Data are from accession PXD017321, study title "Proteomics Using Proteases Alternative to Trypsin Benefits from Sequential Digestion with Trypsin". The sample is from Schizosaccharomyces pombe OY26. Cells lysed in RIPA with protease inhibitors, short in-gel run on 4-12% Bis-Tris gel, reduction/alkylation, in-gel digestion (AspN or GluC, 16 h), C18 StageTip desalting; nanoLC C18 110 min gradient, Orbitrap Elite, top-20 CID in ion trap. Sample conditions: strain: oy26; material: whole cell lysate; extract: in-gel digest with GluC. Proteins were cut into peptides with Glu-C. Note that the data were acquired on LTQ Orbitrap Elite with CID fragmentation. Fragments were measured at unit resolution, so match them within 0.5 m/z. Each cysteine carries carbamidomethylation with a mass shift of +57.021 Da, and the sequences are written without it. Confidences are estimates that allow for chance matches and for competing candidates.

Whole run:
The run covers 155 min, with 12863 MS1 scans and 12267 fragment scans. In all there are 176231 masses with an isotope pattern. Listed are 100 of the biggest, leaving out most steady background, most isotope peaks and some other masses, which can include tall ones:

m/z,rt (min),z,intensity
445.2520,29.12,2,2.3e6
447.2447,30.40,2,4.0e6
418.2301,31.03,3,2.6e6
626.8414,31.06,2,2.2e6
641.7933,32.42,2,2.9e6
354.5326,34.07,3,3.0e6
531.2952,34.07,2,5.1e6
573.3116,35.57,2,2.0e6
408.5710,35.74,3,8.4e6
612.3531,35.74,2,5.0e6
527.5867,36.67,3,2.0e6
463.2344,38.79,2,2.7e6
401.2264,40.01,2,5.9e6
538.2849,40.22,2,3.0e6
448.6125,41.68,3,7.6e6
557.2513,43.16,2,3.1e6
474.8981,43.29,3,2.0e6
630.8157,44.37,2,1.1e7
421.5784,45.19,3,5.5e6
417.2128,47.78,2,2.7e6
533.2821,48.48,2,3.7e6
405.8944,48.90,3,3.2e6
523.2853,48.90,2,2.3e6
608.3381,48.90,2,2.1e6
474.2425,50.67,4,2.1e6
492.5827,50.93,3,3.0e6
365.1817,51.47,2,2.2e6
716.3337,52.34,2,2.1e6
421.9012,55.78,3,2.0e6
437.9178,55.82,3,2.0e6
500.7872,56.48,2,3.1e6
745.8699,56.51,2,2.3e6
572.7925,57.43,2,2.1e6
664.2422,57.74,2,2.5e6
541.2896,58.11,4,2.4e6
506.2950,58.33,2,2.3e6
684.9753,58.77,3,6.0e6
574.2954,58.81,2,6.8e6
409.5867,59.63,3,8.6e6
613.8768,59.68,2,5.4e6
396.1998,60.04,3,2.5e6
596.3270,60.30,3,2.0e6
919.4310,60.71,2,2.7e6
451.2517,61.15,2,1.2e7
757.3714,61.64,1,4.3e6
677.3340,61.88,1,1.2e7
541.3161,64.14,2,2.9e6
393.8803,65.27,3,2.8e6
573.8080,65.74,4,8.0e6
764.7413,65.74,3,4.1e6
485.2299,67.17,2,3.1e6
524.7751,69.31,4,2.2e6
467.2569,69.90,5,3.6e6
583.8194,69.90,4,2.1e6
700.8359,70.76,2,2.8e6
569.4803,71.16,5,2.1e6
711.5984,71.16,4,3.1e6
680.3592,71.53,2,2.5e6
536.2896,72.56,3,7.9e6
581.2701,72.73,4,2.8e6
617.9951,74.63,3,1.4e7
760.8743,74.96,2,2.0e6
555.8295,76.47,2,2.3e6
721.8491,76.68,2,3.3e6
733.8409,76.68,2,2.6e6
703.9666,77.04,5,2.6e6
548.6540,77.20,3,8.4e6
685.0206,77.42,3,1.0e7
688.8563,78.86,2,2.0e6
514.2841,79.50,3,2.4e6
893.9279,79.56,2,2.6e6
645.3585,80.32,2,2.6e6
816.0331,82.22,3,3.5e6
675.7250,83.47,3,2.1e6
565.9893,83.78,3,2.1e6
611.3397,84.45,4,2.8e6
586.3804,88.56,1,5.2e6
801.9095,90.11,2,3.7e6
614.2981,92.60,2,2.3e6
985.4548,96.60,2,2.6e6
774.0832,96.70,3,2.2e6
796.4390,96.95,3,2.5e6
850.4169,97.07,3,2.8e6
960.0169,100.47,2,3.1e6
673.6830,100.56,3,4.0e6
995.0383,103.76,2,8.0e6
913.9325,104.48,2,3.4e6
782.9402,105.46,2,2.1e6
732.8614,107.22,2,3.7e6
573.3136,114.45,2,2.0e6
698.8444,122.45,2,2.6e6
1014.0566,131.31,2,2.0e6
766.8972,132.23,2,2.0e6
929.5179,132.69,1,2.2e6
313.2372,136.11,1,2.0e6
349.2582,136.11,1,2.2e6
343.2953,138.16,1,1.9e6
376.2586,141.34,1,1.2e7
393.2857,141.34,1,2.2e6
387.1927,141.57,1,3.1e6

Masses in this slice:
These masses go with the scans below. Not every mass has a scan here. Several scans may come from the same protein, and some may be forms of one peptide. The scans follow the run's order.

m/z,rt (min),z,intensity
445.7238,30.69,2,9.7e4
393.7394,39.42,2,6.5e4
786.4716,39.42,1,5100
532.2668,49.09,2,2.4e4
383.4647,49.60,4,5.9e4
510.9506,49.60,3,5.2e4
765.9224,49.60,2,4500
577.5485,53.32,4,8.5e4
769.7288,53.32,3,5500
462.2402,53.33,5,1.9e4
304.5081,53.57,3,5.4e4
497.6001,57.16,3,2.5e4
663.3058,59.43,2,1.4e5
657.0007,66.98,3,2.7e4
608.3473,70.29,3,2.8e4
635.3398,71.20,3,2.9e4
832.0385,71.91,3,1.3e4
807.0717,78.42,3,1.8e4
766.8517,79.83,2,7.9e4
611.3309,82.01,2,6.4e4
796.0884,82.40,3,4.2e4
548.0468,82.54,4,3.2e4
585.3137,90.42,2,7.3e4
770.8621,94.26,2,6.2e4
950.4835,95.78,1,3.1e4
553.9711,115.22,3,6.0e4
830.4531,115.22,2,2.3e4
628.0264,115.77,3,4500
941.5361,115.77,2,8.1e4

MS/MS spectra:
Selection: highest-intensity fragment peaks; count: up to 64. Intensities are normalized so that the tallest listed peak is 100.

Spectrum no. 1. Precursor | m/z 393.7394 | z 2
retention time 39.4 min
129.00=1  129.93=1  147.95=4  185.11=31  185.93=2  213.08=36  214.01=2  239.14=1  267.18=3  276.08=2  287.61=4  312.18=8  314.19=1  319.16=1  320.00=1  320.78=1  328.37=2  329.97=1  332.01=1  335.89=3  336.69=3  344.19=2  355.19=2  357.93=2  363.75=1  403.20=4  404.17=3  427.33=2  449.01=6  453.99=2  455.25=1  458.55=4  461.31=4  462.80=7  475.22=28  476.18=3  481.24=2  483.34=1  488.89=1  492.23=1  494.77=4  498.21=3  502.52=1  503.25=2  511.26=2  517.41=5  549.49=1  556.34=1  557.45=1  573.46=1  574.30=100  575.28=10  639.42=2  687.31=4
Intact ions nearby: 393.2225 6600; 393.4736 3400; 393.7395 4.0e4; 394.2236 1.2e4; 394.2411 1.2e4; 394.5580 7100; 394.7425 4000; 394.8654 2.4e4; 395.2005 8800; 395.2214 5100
Putative peptide: VLVAQKE, 99%
Protein: Acetolactate synthase, mitochondrial (ilv1, P36620)
Labelled peaks: 147.95 y1 | 404.17 y3 | 475.22 y4 | 574.30 y5 | 287.61 y5(2+) | 687.31 y6 | 213.08 b2 | 312.18 b3 | 639.42 b6 | 185.11 a2 | 476.18 y4 iso1 | 575.28 y5 iso1

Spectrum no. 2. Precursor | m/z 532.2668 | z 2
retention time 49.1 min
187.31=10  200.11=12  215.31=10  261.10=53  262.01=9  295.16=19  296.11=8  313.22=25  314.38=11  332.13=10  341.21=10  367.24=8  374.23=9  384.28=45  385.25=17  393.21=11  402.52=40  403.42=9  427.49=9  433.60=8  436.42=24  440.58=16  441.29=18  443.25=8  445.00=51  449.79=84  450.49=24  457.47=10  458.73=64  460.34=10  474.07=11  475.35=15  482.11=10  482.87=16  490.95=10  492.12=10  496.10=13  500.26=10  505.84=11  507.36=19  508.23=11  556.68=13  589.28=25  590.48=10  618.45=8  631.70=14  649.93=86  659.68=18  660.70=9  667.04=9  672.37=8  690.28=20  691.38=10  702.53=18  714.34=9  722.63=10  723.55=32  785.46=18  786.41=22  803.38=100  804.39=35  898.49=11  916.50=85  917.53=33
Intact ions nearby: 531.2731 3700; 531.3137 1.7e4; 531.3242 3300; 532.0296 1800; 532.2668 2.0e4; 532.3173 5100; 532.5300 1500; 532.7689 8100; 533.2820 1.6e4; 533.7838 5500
Putative peptide: GSKNSDTLLE, 99%
Protein: Protein transport protein sec31 (sec31, O13637)
Labelled peaks: 261.10 y2 | 374.23 y3 | 475.35 y4 | 460.34 y8(2+) | 589.28 b6 | 690.28 b7 | 803.38 b8 | 916.50 b9 | 458.73 b9(2+) | 672.37 b7-H2O | 785.46 b8-H2O | 786.41 b8-NH3 | 898.49 b9-H2O | 590.48 b6 iso1 | 691.38 b7 iso1 | 804.39 b8 iso1 | 917.53 b9 iso1

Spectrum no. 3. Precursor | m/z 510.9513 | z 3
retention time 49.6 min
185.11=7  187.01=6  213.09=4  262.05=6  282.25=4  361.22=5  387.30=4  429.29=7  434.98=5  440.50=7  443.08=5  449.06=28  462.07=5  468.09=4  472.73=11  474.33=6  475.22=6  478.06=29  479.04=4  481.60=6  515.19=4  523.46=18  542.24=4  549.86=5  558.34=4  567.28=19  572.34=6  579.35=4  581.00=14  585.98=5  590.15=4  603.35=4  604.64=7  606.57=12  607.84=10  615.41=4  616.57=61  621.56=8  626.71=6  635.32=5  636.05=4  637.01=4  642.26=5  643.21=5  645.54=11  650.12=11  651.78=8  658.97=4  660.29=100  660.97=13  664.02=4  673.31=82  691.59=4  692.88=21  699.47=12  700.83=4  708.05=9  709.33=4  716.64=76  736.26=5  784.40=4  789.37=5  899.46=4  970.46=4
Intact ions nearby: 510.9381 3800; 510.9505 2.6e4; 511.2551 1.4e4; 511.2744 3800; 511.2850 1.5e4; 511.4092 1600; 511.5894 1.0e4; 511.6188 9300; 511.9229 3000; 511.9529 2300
Putative peptide: VSIADKKDAEIVKD, 99%
Protein: Protein transport protein sec31 (sec31, O13637)
Labelled peaks: 262.05 y2 | 361.22 y3 | 474.33 y4 | 603.35 y5 | 789.37 y7 | 523.46 y9(2+) | 581.00 y10(2+) | 616.57 y11(2+) | 673.31 y12(2+) | 449.06 y12(3+) | 716.64 y13(2+) | 478.06 y13(3+) | 187.01 b2 | 429.29 b8(2+) | 585.98 b11(2+) | 635.32 b12(2+) | 699.47 b13(2+)

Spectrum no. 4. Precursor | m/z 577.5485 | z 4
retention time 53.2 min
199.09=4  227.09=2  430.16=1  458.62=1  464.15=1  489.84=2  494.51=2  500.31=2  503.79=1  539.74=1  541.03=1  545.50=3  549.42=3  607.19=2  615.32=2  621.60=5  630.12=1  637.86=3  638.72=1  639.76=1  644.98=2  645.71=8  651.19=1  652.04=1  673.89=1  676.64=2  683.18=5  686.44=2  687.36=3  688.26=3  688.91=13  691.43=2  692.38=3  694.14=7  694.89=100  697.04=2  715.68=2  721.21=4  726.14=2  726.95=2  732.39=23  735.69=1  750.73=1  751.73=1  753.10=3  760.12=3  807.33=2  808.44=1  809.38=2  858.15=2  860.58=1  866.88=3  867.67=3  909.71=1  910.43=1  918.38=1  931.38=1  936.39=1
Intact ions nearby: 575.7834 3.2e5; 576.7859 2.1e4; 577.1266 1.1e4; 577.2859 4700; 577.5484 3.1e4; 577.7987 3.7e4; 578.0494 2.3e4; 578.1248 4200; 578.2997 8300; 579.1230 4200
Putative peptide: LLGYKTLKPKNDEDDSKVDE, 99%
Protein: Protein transport protein sec31 (sec31, O13637)
Labelled peaks: 692.38 y6 | 807.33 y7 | 760.12 y13(2+) | 866.88 y15(2+) | 732.39 y19(3+) | 686.44 b12(2+) | 199.09 a2 | 808.44 y7 iso1

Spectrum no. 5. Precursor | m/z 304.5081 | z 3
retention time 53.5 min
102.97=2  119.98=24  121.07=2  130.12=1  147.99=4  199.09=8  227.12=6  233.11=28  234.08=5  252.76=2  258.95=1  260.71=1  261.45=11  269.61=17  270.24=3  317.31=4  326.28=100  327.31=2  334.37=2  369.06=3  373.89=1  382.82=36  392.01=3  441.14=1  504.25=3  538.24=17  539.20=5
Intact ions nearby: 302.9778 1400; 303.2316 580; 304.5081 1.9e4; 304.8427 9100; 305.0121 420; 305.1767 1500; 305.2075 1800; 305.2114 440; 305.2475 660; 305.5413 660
Putative peptide: FILPRHE, 99%
Protein: Acetolactate synthase, mitochondrial (ilv1, P36620)
Labelled peaks: 147.99 y1 | 538.24 y4 | 269.61 y4(2+) | 326.28 y5(2+) | 317.31 y5-H2O(2+) | 227.12 b4-H2O(2+) | 233.11 a2 | 382.82 y6(2+) or b6(2+) | 119.98 immonium F | 539.20 y4 iso1

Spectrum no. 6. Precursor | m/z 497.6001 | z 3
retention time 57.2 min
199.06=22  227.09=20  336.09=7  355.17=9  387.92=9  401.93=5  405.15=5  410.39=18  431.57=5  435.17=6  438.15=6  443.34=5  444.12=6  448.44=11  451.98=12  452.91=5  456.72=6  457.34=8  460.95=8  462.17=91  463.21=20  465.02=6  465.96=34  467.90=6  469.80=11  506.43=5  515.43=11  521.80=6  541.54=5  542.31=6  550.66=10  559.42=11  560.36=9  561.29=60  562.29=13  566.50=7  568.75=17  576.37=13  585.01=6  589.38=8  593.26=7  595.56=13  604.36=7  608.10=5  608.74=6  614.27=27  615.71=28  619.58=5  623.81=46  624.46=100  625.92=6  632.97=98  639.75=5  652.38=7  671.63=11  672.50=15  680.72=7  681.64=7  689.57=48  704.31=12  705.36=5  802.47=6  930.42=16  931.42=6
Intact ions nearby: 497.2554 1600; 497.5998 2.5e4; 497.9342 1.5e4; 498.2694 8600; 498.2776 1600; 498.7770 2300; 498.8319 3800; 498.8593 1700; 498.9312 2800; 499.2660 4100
Putative peptide: ILQKGDFQVGEKE, 99%
Protein: Ribosome maturation protein sdo1 (sdo1, O14179)
Labelled peaks: 405.15 y3 | 462.17 y4 | 561.29 y5 | 568.75 y10(2+) | 632.97 y11(2+) | 689.57 y12(2+) | 227.09 b2 | 355.17 b3 | 802.47 b7 | 401.93 b7(2+) | 930.42 b8 | 465.96 b8(2+) | 515.43 b9(2+) | 672.50 b12(2+) | 444.12 y4-H2O | 623.81 y11-H2O(2+) | 199.06 a2 | 463.21 y4 iso1 | 562.29 y5 iso1 | 931.42 b8 iso1

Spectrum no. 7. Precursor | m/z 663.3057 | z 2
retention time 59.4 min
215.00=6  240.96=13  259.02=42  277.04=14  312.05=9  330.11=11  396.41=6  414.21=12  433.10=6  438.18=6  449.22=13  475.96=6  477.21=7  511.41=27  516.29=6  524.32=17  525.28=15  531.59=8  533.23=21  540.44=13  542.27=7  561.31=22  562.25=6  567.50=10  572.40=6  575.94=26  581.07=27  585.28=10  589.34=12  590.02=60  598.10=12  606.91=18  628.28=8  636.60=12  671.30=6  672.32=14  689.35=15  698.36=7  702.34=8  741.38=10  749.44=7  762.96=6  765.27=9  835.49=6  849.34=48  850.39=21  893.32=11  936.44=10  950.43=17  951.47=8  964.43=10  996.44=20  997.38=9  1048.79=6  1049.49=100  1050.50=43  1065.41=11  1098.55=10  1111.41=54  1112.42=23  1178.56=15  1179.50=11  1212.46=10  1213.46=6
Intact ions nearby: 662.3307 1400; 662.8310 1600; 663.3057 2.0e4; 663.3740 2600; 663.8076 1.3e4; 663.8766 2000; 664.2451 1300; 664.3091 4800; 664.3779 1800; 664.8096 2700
Putative peptide: ITDFCQKGVEE, 99%
Protein: Protein transport protein sec31 (sec31, O13637)
Labelled peaks: 277.04 y2 | 433.10 y4 | 561.31 y5 | 689.35 y6 | 849.34 y7 | 996.44 y8 | 1111.41 y9 | 1212.46 y10 | 606.91 y10(2+) | 215.00 b2 | 330.11 b3 | 477.21 b4 | 765.27 b6 | 893.32 b7 | 950.43 b8 | 1049.49 b9 | 1178.56 b10 | 590.02 b10(2+) | 671.30 y6-H2O | 672.32 y6-NH3 | 312.05 b3-H2O | 449.22 a4 | 562.25 y5 iso1 | 850.39 y7 iso1 | 951.47 b8 iso1 | 997.38 y8 iso1 | 1050.50 b9 iso1 | 1112.42 y9 iso1 | 1179.50 b10 iso1 | 1213.46 y10 iso1

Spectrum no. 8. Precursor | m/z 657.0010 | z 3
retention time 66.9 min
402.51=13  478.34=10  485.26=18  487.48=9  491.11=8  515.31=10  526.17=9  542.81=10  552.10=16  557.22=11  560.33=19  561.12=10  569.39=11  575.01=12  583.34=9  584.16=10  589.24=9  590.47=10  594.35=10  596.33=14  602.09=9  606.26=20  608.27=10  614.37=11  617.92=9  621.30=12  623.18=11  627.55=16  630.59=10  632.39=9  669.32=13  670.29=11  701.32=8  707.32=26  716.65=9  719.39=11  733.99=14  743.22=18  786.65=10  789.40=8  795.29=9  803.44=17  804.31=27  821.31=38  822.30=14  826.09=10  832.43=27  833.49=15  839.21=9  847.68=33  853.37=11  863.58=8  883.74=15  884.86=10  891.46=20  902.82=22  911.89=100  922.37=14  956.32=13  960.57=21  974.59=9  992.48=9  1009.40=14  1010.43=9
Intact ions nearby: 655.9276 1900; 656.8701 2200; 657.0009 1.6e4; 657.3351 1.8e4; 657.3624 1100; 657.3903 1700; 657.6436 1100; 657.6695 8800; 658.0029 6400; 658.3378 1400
Putative peptide: GKVSIFSIQSTNTDKSQE, 99%
Protein: Protein transport protein sec31 (sec31, O13637)
Labelled peaks: 606.26 y5 | 707.32 y6 | 821.31 y7 | 922.37 y8 | 1009.40 y9 | 569.39 y10(2+) | 669.32 y12(2+) | 485.26 b5 | 632.39 b6 | 719.39 b7 | 832.43 b8 | 960.57 b9 | 575.01 b11(2+) | 847.68 b16(2+) | 911.89 b17(2+) | 589.24 y5-NH3 | 614.37 b6-H2O | 701.32 b7-H2O | 804.31 y7-NH3 or b15(2+) | 822.30 y7 iso1 | 833.49 b8 iso1 | 1010.43 y9 iso1

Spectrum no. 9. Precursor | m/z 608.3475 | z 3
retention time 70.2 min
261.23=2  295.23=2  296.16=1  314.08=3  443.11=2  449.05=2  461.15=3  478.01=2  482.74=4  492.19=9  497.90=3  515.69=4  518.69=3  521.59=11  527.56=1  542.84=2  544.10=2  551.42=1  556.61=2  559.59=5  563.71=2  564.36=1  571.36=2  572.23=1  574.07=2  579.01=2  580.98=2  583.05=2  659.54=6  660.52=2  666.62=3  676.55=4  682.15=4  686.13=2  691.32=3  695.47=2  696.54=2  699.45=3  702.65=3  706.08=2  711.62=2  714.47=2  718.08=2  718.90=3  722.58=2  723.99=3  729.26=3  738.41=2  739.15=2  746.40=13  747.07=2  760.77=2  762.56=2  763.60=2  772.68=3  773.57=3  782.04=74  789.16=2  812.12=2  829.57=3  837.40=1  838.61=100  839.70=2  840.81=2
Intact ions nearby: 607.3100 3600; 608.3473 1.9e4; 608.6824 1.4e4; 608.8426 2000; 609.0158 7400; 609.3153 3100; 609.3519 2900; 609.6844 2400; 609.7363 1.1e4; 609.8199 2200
Putative peptide: ISPKNIGKVVQPTEAIE, 99%
Protein: Acetolactate synthase, mitochondrial (ilv1, P36620)
Labelled peaks: 261.23 y2 | 659.54 y6 | 699.45 y13(2+) | 763.60 y14(2+) | 682.15 b13(2+) | 746.40 b14(2+) | 782.04 b15(2+) | 492.19 b14-H2O(3+) | 838.61 b8 or b16(2+) | 660.52 y6 iso1

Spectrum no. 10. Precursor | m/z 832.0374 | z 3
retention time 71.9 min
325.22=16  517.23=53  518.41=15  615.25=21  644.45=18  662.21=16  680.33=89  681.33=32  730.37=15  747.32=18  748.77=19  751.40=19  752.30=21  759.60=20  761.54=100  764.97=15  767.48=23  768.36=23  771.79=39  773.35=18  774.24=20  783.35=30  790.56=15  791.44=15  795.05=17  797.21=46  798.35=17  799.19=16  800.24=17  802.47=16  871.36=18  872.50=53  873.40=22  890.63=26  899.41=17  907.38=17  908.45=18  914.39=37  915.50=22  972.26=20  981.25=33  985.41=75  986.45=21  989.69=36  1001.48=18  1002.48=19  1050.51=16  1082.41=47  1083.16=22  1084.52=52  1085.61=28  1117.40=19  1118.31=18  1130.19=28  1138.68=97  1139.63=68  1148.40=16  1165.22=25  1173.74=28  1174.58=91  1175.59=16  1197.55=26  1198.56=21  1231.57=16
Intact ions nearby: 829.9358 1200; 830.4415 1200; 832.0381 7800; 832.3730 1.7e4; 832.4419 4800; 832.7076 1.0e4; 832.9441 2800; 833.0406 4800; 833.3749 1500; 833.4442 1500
Putative peptide: LSKNANNENYDDDSSFYGKLAE, 99%
Protein: Protein transport protein sec31 (sec31, O13637)
Labelled peaks: 517.23 y5 | 680.33 y6 | 914.39 y8 | 1001.48 y9 | 1231.57 y11 | 871.36 b8 | 985.41 b9 | 1148.40 b10 | 747.32 b13(2+) | 989.69 b17(2+) | 1082.41 b19(2+) | 1138.68 b20(2+) | 783.35 b21(3+) | 662.21 y6-H2O | 1165.22 b21-H2O(2+) | 518.41 y5 iso1 | 681.33 y6 iso1 | 915.50 y8 iso1 | 986.45 b9 iso1

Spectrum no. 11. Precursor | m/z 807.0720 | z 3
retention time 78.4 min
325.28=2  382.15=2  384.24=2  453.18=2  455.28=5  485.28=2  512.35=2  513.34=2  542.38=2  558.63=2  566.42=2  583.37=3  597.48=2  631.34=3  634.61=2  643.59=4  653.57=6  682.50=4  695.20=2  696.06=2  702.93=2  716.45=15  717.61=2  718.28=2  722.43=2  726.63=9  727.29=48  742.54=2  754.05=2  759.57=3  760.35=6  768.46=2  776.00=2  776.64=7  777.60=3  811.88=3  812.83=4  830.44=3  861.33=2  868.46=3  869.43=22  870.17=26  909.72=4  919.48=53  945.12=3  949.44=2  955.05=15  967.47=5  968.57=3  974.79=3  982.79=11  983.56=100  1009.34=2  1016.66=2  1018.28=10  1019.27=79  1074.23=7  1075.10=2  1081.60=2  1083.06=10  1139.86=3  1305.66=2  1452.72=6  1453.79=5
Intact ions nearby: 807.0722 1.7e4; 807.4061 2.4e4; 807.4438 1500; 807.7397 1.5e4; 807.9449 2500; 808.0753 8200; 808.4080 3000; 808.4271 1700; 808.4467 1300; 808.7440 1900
Putative peptide: AALQAGAVDAVPSDHWAQGGKGAIE, 99%
Protein: C-1-tetrahydrofolate synthase, mitochondrial (ade9, O43007)
Labelled peaks: 631.34 y7 | 759.57 y8 | 830.44 y9 | 1452.72 y14 | 727.29 y14(2+) | 776.64 y15(2+) | 811.88 y16(2+) | 869.43 y17(2+) | 982.79 y20(2+) | 1018.28 y21(2+) | 384.24 b4 | 455.28 b5 | 512.35 b6 | 583.37 b7 | 682.50 b8 | 868.46 b10 | 967.47 b11 | 716.45 y22-H2O(3+) or y22-NH3(3+) | 968.57 b11 iso1 | 1453.79 y14 iso1

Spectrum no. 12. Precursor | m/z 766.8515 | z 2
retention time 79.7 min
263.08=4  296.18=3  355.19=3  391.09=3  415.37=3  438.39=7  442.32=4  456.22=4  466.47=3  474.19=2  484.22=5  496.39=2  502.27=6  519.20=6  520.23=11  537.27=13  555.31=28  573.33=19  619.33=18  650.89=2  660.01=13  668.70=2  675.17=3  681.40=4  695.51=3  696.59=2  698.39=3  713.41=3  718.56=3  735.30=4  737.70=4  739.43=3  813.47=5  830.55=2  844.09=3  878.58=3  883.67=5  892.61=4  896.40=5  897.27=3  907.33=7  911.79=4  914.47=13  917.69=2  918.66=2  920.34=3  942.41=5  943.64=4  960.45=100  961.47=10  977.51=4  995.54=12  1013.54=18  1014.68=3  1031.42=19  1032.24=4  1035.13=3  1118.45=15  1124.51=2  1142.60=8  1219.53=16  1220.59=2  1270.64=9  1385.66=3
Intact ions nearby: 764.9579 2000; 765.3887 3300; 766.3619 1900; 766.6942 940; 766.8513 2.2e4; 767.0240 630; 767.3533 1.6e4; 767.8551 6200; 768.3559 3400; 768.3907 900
Putative peptide: VTITSAPDEVEQDE, 99%
Protein: Protein transport protein sec31 (sec31, O13637)
Labelled peaks: 263.08 y2 | 391.09 y3 | 520.23 y4 | 619.33 y5 | 960.45 y8 | 1031.42 y9 | 1118.45 y10 | 1219.53 y11 | 415.37 b4 | 502.27 b5 | 573.33 b6 | 914.47 b9 | 1013.54 b10 | 1142.60 b11 | 1270.64 b12 | 1385.66 b13 | 942.41 y8-H2O | 296.18 b3-H2O | 484.22 b5-H2O | 555.31 b6-H2O | 896.40 b9-H2O | 995.54 b10-H2O | 1124.51 b11-H2O | 897.27 b9-H2O iso1 | 961.47 y8 iso1 | 1014.68 b10 iso1 | 1032.24 y9 iso1 | 1220.59 y11 iso1

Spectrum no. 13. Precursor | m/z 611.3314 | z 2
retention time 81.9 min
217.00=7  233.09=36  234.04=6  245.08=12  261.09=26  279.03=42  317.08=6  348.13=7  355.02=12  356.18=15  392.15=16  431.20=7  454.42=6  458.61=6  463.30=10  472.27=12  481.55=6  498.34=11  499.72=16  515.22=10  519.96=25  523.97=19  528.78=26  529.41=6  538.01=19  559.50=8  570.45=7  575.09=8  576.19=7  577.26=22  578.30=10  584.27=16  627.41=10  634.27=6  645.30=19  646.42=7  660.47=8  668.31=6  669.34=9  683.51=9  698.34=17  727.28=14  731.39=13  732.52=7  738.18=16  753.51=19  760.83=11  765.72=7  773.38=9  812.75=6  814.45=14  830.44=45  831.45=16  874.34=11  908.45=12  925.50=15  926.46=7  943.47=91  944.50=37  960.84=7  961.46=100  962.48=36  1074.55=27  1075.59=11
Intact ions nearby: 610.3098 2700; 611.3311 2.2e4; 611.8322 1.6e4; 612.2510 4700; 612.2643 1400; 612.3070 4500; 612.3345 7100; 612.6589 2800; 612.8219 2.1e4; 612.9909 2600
Putative peptide: FLSTKGPVLME, 99%
Protein: Acetolactate synthase, mitochondrial (ilv1, P36620)
Labelled peaks: 279.03 y2 | 392.15 y3 | 645.30 y6 | 773.38 y7 | 874.34 y8 | 961.46 y9 | 261.09 b2 | 348.13 b3 | 577.26 b5 | 634.27 b6 | 731.39 b7 | 830.44 b8 | 943.47 b9 | 431.20 b4-H2O | 925.50 b9-H2O | 233.09 a2 | 472.27 b9(2+) or y9-H2O(2+) | 538.01 y10(2+) or b10(2+) | 1074.55 y10 or b10 | 578.30 b5 iso1 | 646.42 y6 iso1 | 732.52 b7 iso1 | 831.45 b8 iso1 | 944.50 b9 iso1 | 962.48 y9 iso1

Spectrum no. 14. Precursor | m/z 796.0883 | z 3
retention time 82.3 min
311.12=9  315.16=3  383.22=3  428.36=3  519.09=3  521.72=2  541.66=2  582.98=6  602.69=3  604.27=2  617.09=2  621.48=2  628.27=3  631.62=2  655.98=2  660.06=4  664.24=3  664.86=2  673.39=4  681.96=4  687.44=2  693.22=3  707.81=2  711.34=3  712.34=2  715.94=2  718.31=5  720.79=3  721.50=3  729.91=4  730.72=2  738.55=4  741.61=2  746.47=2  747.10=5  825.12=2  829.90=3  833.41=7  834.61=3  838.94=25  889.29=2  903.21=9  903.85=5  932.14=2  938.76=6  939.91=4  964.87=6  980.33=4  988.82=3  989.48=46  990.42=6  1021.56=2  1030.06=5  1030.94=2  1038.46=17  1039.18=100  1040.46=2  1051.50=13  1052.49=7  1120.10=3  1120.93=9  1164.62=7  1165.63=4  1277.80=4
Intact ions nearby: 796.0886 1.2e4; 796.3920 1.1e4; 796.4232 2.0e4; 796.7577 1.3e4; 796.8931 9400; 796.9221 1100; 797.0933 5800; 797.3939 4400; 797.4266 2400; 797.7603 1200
Putative peptide: ISPKNIGKVVQPTEAIEGDVYE, 99%
Protein: Acetolactate synthase, mitochondrial (ilv1, P36620)
Labelled peaks: 311.12 y2 | 711.34 y6 | 1164.62 b11 | 582.98 b11(2+) | 681.96 b13(2+) | 903.21 b17(2+) | 989.48 b19(2+) | 1038.46 b20(2+) | 1120.10 b21(2+) | 838.94 y15(2+) or b16(2+) | 1165.63 b11 iso1

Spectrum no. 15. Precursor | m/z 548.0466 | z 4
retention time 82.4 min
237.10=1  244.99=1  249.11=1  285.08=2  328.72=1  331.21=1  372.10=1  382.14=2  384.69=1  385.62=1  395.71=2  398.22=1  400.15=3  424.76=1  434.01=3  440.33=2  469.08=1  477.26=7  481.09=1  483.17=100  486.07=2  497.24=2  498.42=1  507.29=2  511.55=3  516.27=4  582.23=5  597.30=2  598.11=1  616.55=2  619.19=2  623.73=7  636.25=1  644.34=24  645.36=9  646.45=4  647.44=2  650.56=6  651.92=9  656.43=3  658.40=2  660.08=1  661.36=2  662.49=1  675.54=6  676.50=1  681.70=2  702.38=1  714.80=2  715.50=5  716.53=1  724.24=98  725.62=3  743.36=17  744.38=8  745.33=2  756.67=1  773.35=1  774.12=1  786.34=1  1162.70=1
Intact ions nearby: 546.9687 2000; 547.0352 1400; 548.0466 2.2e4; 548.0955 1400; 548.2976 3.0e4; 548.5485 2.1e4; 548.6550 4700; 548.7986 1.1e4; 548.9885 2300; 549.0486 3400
Putative peptide: HVYPFVPGGKALHQFILHE, 99%
Protein: Acetolactate synthase, mitochondrial (ilv1, P36620)
Labelled peaks: 658.40 y5 | 675.54 y12(2+) | 724.24 y13(2+) | 483.17 y13(3+) | 516.27 y14(3+) | 651.92 y17(3+) | 400.15 b3 | 497.24 b4 | 644.34 b5 | 743.36 b6 | 645.36 b5 iso1 | 744.38 b6 iso1

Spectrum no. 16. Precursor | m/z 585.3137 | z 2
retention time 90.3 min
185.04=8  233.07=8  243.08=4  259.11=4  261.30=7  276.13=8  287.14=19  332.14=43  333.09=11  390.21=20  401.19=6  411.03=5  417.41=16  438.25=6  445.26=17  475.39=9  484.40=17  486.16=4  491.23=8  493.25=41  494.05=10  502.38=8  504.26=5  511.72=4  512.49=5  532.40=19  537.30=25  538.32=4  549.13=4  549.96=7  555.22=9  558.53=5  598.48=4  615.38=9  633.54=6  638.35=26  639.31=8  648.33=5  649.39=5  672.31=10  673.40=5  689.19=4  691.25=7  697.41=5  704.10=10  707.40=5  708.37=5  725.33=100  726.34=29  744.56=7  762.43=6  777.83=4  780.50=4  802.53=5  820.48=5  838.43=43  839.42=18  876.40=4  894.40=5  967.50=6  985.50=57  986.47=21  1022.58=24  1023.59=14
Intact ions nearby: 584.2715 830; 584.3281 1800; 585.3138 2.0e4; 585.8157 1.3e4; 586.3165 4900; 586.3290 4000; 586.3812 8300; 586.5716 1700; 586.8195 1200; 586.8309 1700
Putative peptide: ALFLSTFGGKE, 99%
Protein: Protein transport protein sec31 (sec31, O13637)
Labelled peaks: 276.13 y2 | 390.21 y4 | 537.30 y5 | 638.35 y6 | 725.33 y7 | 838.43 y8 | 985.50 y9 | 493.25 y9(2+) | 549.96 y10(2+) | 185.04 b2 | 332.14 b3 | 445.26 b4 | 532.40 b5 | 780.50 b7 | 894.40 b9 | 1022.58 b10 | 259.11 y2-NH3 | 707.40 y7-H2O | 967.50 y9-H2O | 484.40 y9-H2O(2+) | 615.38 b6-H2O | 762.43 b7-H2O | 876.40 b9-H2O | 538.32 y5 iso1 | 639.31 y6 iso1 | 726.34 y7 iso1 | 839.42 y8 iso1 | 986.47 y9 iso1 | 1023.59 b10 iso1

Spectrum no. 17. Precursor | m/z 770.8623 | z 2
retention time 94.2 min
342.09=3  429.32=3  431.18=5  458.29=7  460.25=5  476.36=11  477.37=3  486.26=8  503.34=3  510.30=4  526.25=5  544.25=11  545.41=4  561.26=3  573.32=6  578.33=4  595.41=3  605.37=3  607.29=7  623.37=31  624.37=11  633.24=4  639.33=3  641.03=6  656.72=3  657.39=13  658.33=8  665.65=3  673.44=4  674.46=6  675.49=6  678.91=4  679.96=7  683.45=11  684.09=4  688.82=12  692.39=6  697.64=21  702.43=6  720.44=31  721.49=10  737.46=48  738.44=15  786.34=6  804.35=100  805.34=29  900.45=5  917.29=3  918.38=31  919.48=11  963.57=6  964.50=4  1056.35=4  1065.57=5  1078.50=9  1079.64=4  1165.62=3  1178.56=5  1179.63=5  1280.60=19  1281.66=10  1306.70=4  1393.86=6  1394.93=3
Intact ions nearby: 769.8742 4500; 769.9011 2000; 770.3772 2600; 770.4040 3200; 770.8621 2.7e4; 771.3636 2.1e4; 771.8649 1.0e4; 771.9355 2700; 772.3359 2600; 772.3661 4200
Putative peptide: SFKIFNPEDSDLE, 99%
Protein: Protein transport protein sec31 (sec31, O13637)
Labelled peaks: 578.33 y5 | 804.35 y7 | 918.38 y8 | 1065.57 y9 | 1178.56 y10 | 1306.70 y11 | 476.36 b4 | 623.37 b5 | 737.46 b6 | 963.57 b8 | 1078.50 b9 | 1165.62 b10 | 1280.60 b11 | 697.64 b12(2+) | 561.26 y5-NH3 | 786.34 y7-H2O | 900.45 y8-H2O | 458.29 b4-H2O | 605.37 b5-H2O | 720.44 b6-NH3 | 595.41 a5 | 477.37 b4 iso1 | 624.37 b5 iso1 | 721.49 b6-NH3 iso1 | 738.44 b6 iso1 | 805.34 y7 iso1 | 919.48 y8 iso1 | 964.50 b8 iso1 | 1079.64 b9 iso1 | 1179.63 y10 iso1 | 1281.66 b11 iso1

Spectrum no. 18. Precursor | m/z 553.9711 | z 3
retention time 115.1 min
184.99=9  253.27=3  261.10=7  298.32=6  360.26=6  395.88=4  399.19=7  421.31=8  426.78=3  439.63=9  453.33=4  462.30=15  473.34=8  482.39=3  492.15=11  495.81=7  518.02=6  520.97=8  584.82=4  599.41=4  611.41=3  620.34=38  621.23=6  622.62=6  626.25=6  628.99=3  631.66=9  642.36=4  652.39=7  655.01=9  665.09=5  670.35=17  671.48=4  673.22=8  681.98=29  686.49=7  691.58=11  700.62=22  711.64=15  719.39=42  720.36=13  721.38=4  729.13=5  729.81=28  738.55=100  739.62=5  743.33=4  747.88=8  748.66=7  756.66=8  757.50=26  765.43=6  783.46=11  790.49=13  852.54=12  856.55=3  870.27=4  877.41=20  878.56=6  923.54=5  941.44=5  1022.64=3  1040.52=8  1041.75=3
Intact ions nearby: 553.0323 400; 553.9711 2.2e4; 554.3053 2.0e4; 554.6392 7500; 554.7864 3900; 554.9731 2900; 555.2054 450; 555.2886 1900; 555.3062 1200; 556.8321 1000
Putative peptide: ALLTGDVLSAVKACLE, 99%
Protein: Protein transport protein sec31 (sec31, O13637)
Labelled peaks: 261.10 y2 | 492.15 y4 | 719.39 y6 | 360.26 y6(2+) | 790.49 y7 | 877.41 y8 | 439.63 y8(2+) | 495.81 y9(2+) | 631.66 y12(2+) | 681.98 y13(2+) | 738.55 y14(2+) | 184.99 b2 | 298.32 b3 | 399.19 b4 | 670.35 b7 | 783.46 b8 | 941.44 b10 | 1040.52 b11 | 520.97 b11(2+) | 584.82 b12(2+) | 700.62 b14(2+) | 652.39 b7-H2O | 765.43 b8-H2O | 852.54 b9-H2O | 923.54 b10-H2O | 462.30 b10-H2O(2+) | 691.58 b14-H2O(2+) | 642.36 a7 | 620.34 y5 or b13(2+) | 729.81 y14-NH3(2+) or y14-H2O(2+) | 671.48 b7 iso1 | 720.36 y6 iso1 | 878.56 y8 iso1

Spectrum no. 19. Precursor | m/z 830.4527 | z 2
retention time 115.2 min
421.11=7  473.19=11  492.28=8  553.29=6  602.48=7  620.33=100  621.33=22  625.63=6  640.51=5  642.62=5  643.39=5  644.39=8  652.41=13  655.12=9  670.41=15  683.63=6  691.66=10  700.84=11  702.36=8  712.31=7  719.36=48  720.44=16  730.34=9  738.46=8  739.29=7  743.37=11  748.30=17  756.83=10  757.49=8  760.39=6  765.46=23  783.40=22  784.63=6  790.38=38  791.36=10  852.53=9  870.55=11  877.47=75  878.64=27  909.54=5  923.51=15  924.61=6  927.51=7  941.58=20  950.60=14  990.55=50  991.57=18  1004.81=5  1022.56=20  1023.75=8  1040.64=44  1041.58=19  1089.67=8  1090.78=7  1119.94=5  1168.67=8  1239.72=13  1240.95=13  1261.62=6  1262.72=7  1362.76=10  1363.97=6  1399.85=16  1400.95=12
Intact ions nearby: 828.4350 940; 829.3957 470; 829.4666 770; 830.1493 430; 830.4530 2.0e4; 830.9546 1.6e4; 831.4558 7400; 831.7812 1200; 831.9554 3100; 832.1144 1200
The same neutral mass as scan 18, in a different charge state and at about the same time. Shared peaks include that scan's b8, b10, b11, y4, y6, y7, y8 and y14(2+).
Putative peptide: ALLTGDVLSAVKACLE, 99%
Protein: Protein transport protein sec31 (sec31, O13637)
Labelled peaks: 421.11 y3 | 492.28 y4 | 620.33 y5 | 719.36 y6 | 790.38 y7 | 877.47 y8 | 990.55 y9 | 1089.67 y10 | 1261.62 y12 | 1362.76 y13 | 738.46 y14(2+) | 670.41 b7 | 783.40 b8 | 870.55 b9 | 941.58 b10 | 1040.64 b11 | 1168.67 b12 | 1239.72 b13 | 1399.85 b14 | 702.36 y6-NH3 | 553.29 b6-H2O | 652.41 b7-H2O | 765.46 b8-H2O | 852.53 b9-H2O | 923.51 b10-H2O | 1022.56 b11-H2O | 621.33 y5 iso1 | 720.44 y6 iso1 | 791.36 y7 iso1 | 878.64 y8 iso1 | 924.61 b10-H2O iso1 | 991.57 y9 iso1 | 1023.75 b11-H2O iso1 | 1041.58 b11 iso1 | 1090.78 y10 iso1 | 1400.95 b14 iso1

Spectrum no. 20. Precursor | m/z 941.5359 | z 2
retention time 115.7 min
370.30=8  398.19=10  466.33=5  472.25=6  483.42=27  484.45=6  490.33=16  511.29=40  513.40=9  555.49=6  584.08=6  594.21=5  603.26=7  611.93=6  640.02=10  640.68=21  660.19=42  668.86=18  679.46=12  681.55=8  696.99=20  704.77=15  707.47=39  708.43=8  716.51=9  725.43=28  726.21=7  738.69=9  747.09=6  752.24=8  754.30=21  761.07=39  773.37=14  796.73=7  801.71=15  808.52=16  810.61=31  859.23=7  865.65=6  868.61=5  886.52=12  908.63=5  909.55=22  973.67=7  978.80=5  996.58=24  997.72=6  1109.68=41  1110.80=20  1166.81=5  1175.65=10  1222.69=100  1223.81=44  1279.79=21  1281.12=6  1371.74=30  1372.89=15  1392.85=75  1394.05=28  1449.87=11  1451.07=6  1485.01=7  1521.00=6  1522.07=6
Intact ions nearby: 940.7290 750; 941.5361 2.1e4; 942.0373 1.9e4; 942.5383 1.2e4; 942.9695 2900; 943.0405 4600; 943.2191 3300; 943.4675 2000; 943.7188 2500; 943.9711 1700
Putative peptide: RLQIPVTTSLLGLGAVDE, 99%
Protein: Acetolactate synthase, mitochondrial (ilv1, P36620)
Labelled peaks: 490.33 y5 | 603.26 y6 | 660.19 y7 | 773.37 y8 | 886.52 y9 | 973.67 y10 | 1175.65 y12 | 1371.74 y14 | 398.19 b3 | 511.29 b4 | 707.47 b6 | 808.52 b7 | 909.55 b8 | 996.58 b9 | 1109.68 b10 | 555.49 b10(2+) | 1222.69 b11 | 611.93 b11(2+) | 1279.79 b12 | 640.68 b12(2+) | 1392.85 b13 | 696.99 b13(2+) | 1449.87 b14 | 725.43 b14(2+) | 1521.00 b15 | 761.07 b15(2+) | 810.61 b16(2+) | 472.25 y5-H2O | 370.30 a3 | 483.42 a4 | 679.46 a6 | 708.43 b6 iso1 | 997.72 b9 iso1 | 1110.80 b10 iso1 | 1223.81 b11 iso1 | 1372.89 y14 iso1 | 1522.07 b15 iso1

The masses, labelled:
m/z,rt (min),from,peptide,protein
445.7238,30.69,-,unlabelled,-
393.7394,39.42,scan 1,VLVAQKE,ilv1
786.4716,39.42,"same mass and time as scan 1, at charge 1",VLVAQKE,ilv1
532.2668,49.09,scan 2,GSKNSDTLLE,sec31
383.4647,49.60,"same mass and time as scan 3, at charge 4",VSIADKKDAEIVKD,sec31
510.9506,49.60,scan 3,VSIADKKDAEIVKD,sec31
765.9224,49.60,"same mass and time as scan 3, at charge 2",VSIADKKDAEIVKD,sec31
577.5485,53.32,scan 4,LLGYKTLKPKNDEDDSKVDE,sec31
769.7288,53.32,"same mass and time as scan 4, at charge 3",LLGYKTLKPKNDEDDSKVDE,sec31
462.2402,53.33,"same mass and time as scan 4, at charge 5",LLGYKTLKPKNDEDDSKVDE,sec31
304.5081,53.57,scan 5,FILPRHE,ilv1
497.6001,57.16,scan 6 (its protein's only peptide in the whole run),ILQKGDFQVGEKE,sdo1 (rests on one peptide)
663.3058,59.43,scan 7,ITDFCQKGVEE,sec31
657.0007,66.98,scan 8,GKVSIFSIQSTNTDKSQE,sec31
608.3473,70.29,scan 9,ISPKNIGKVVQPTEAIE,ilv1
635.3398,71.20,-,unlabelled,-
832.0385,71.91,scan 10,LSKNANNENYDDDSSFYGKLAE,sec31
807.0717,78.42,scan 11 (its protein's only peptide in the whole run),AALQAGAVDAVPSDHWAQGGKGAIE,ade9 (rests on one peptide)
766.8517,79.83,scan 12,VTITSAPDEVEQDE,sec31
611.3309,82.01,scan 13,FLSTKGPVLME,ilv1
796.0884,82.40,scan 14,ISPKNIGKVVQPTEAIEGDVYE,ilv1
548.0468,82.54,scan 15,HVYPFVPGGKALHQFILHE,ilv1
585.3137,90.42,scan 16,ALFLSTFGGKE,sec31
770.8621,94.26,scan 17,SFKIFNPEDSDLE,sec31
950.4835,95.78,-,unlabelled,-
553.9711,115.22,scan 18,ALLTGDVLSAVKACLE,sec31
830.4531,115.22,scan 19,ALLTGDVLSAVKACLE,sec31
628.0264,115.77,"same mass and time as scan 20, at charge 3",RLQIPVTTSLLGLGAVDE,ilv1
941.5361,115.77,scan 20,RLQIPVTTSLLGLGAVDE,ilv1

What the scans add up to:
- Scans 1, 5, 9, 13, 14, 15 and 20: 7 peptides of Acetolactate synthase, mitochondrial (ilv1, P36620). These scans cover residues 128-134, 322-339, 404-425 and 630-666 of its 669 residues.
- Scans 2, 3, 4, 7, 8, 10, 12, 16, 17, 18 and 19: 10 peptides of Protein transport protein sec31 (sec31, O13637). These scans cover residues 36-45, 326-343, 405-418, 434-444, 472-491, 503-524, 529-555, 561-576 and 583-593 of its 1224 residues.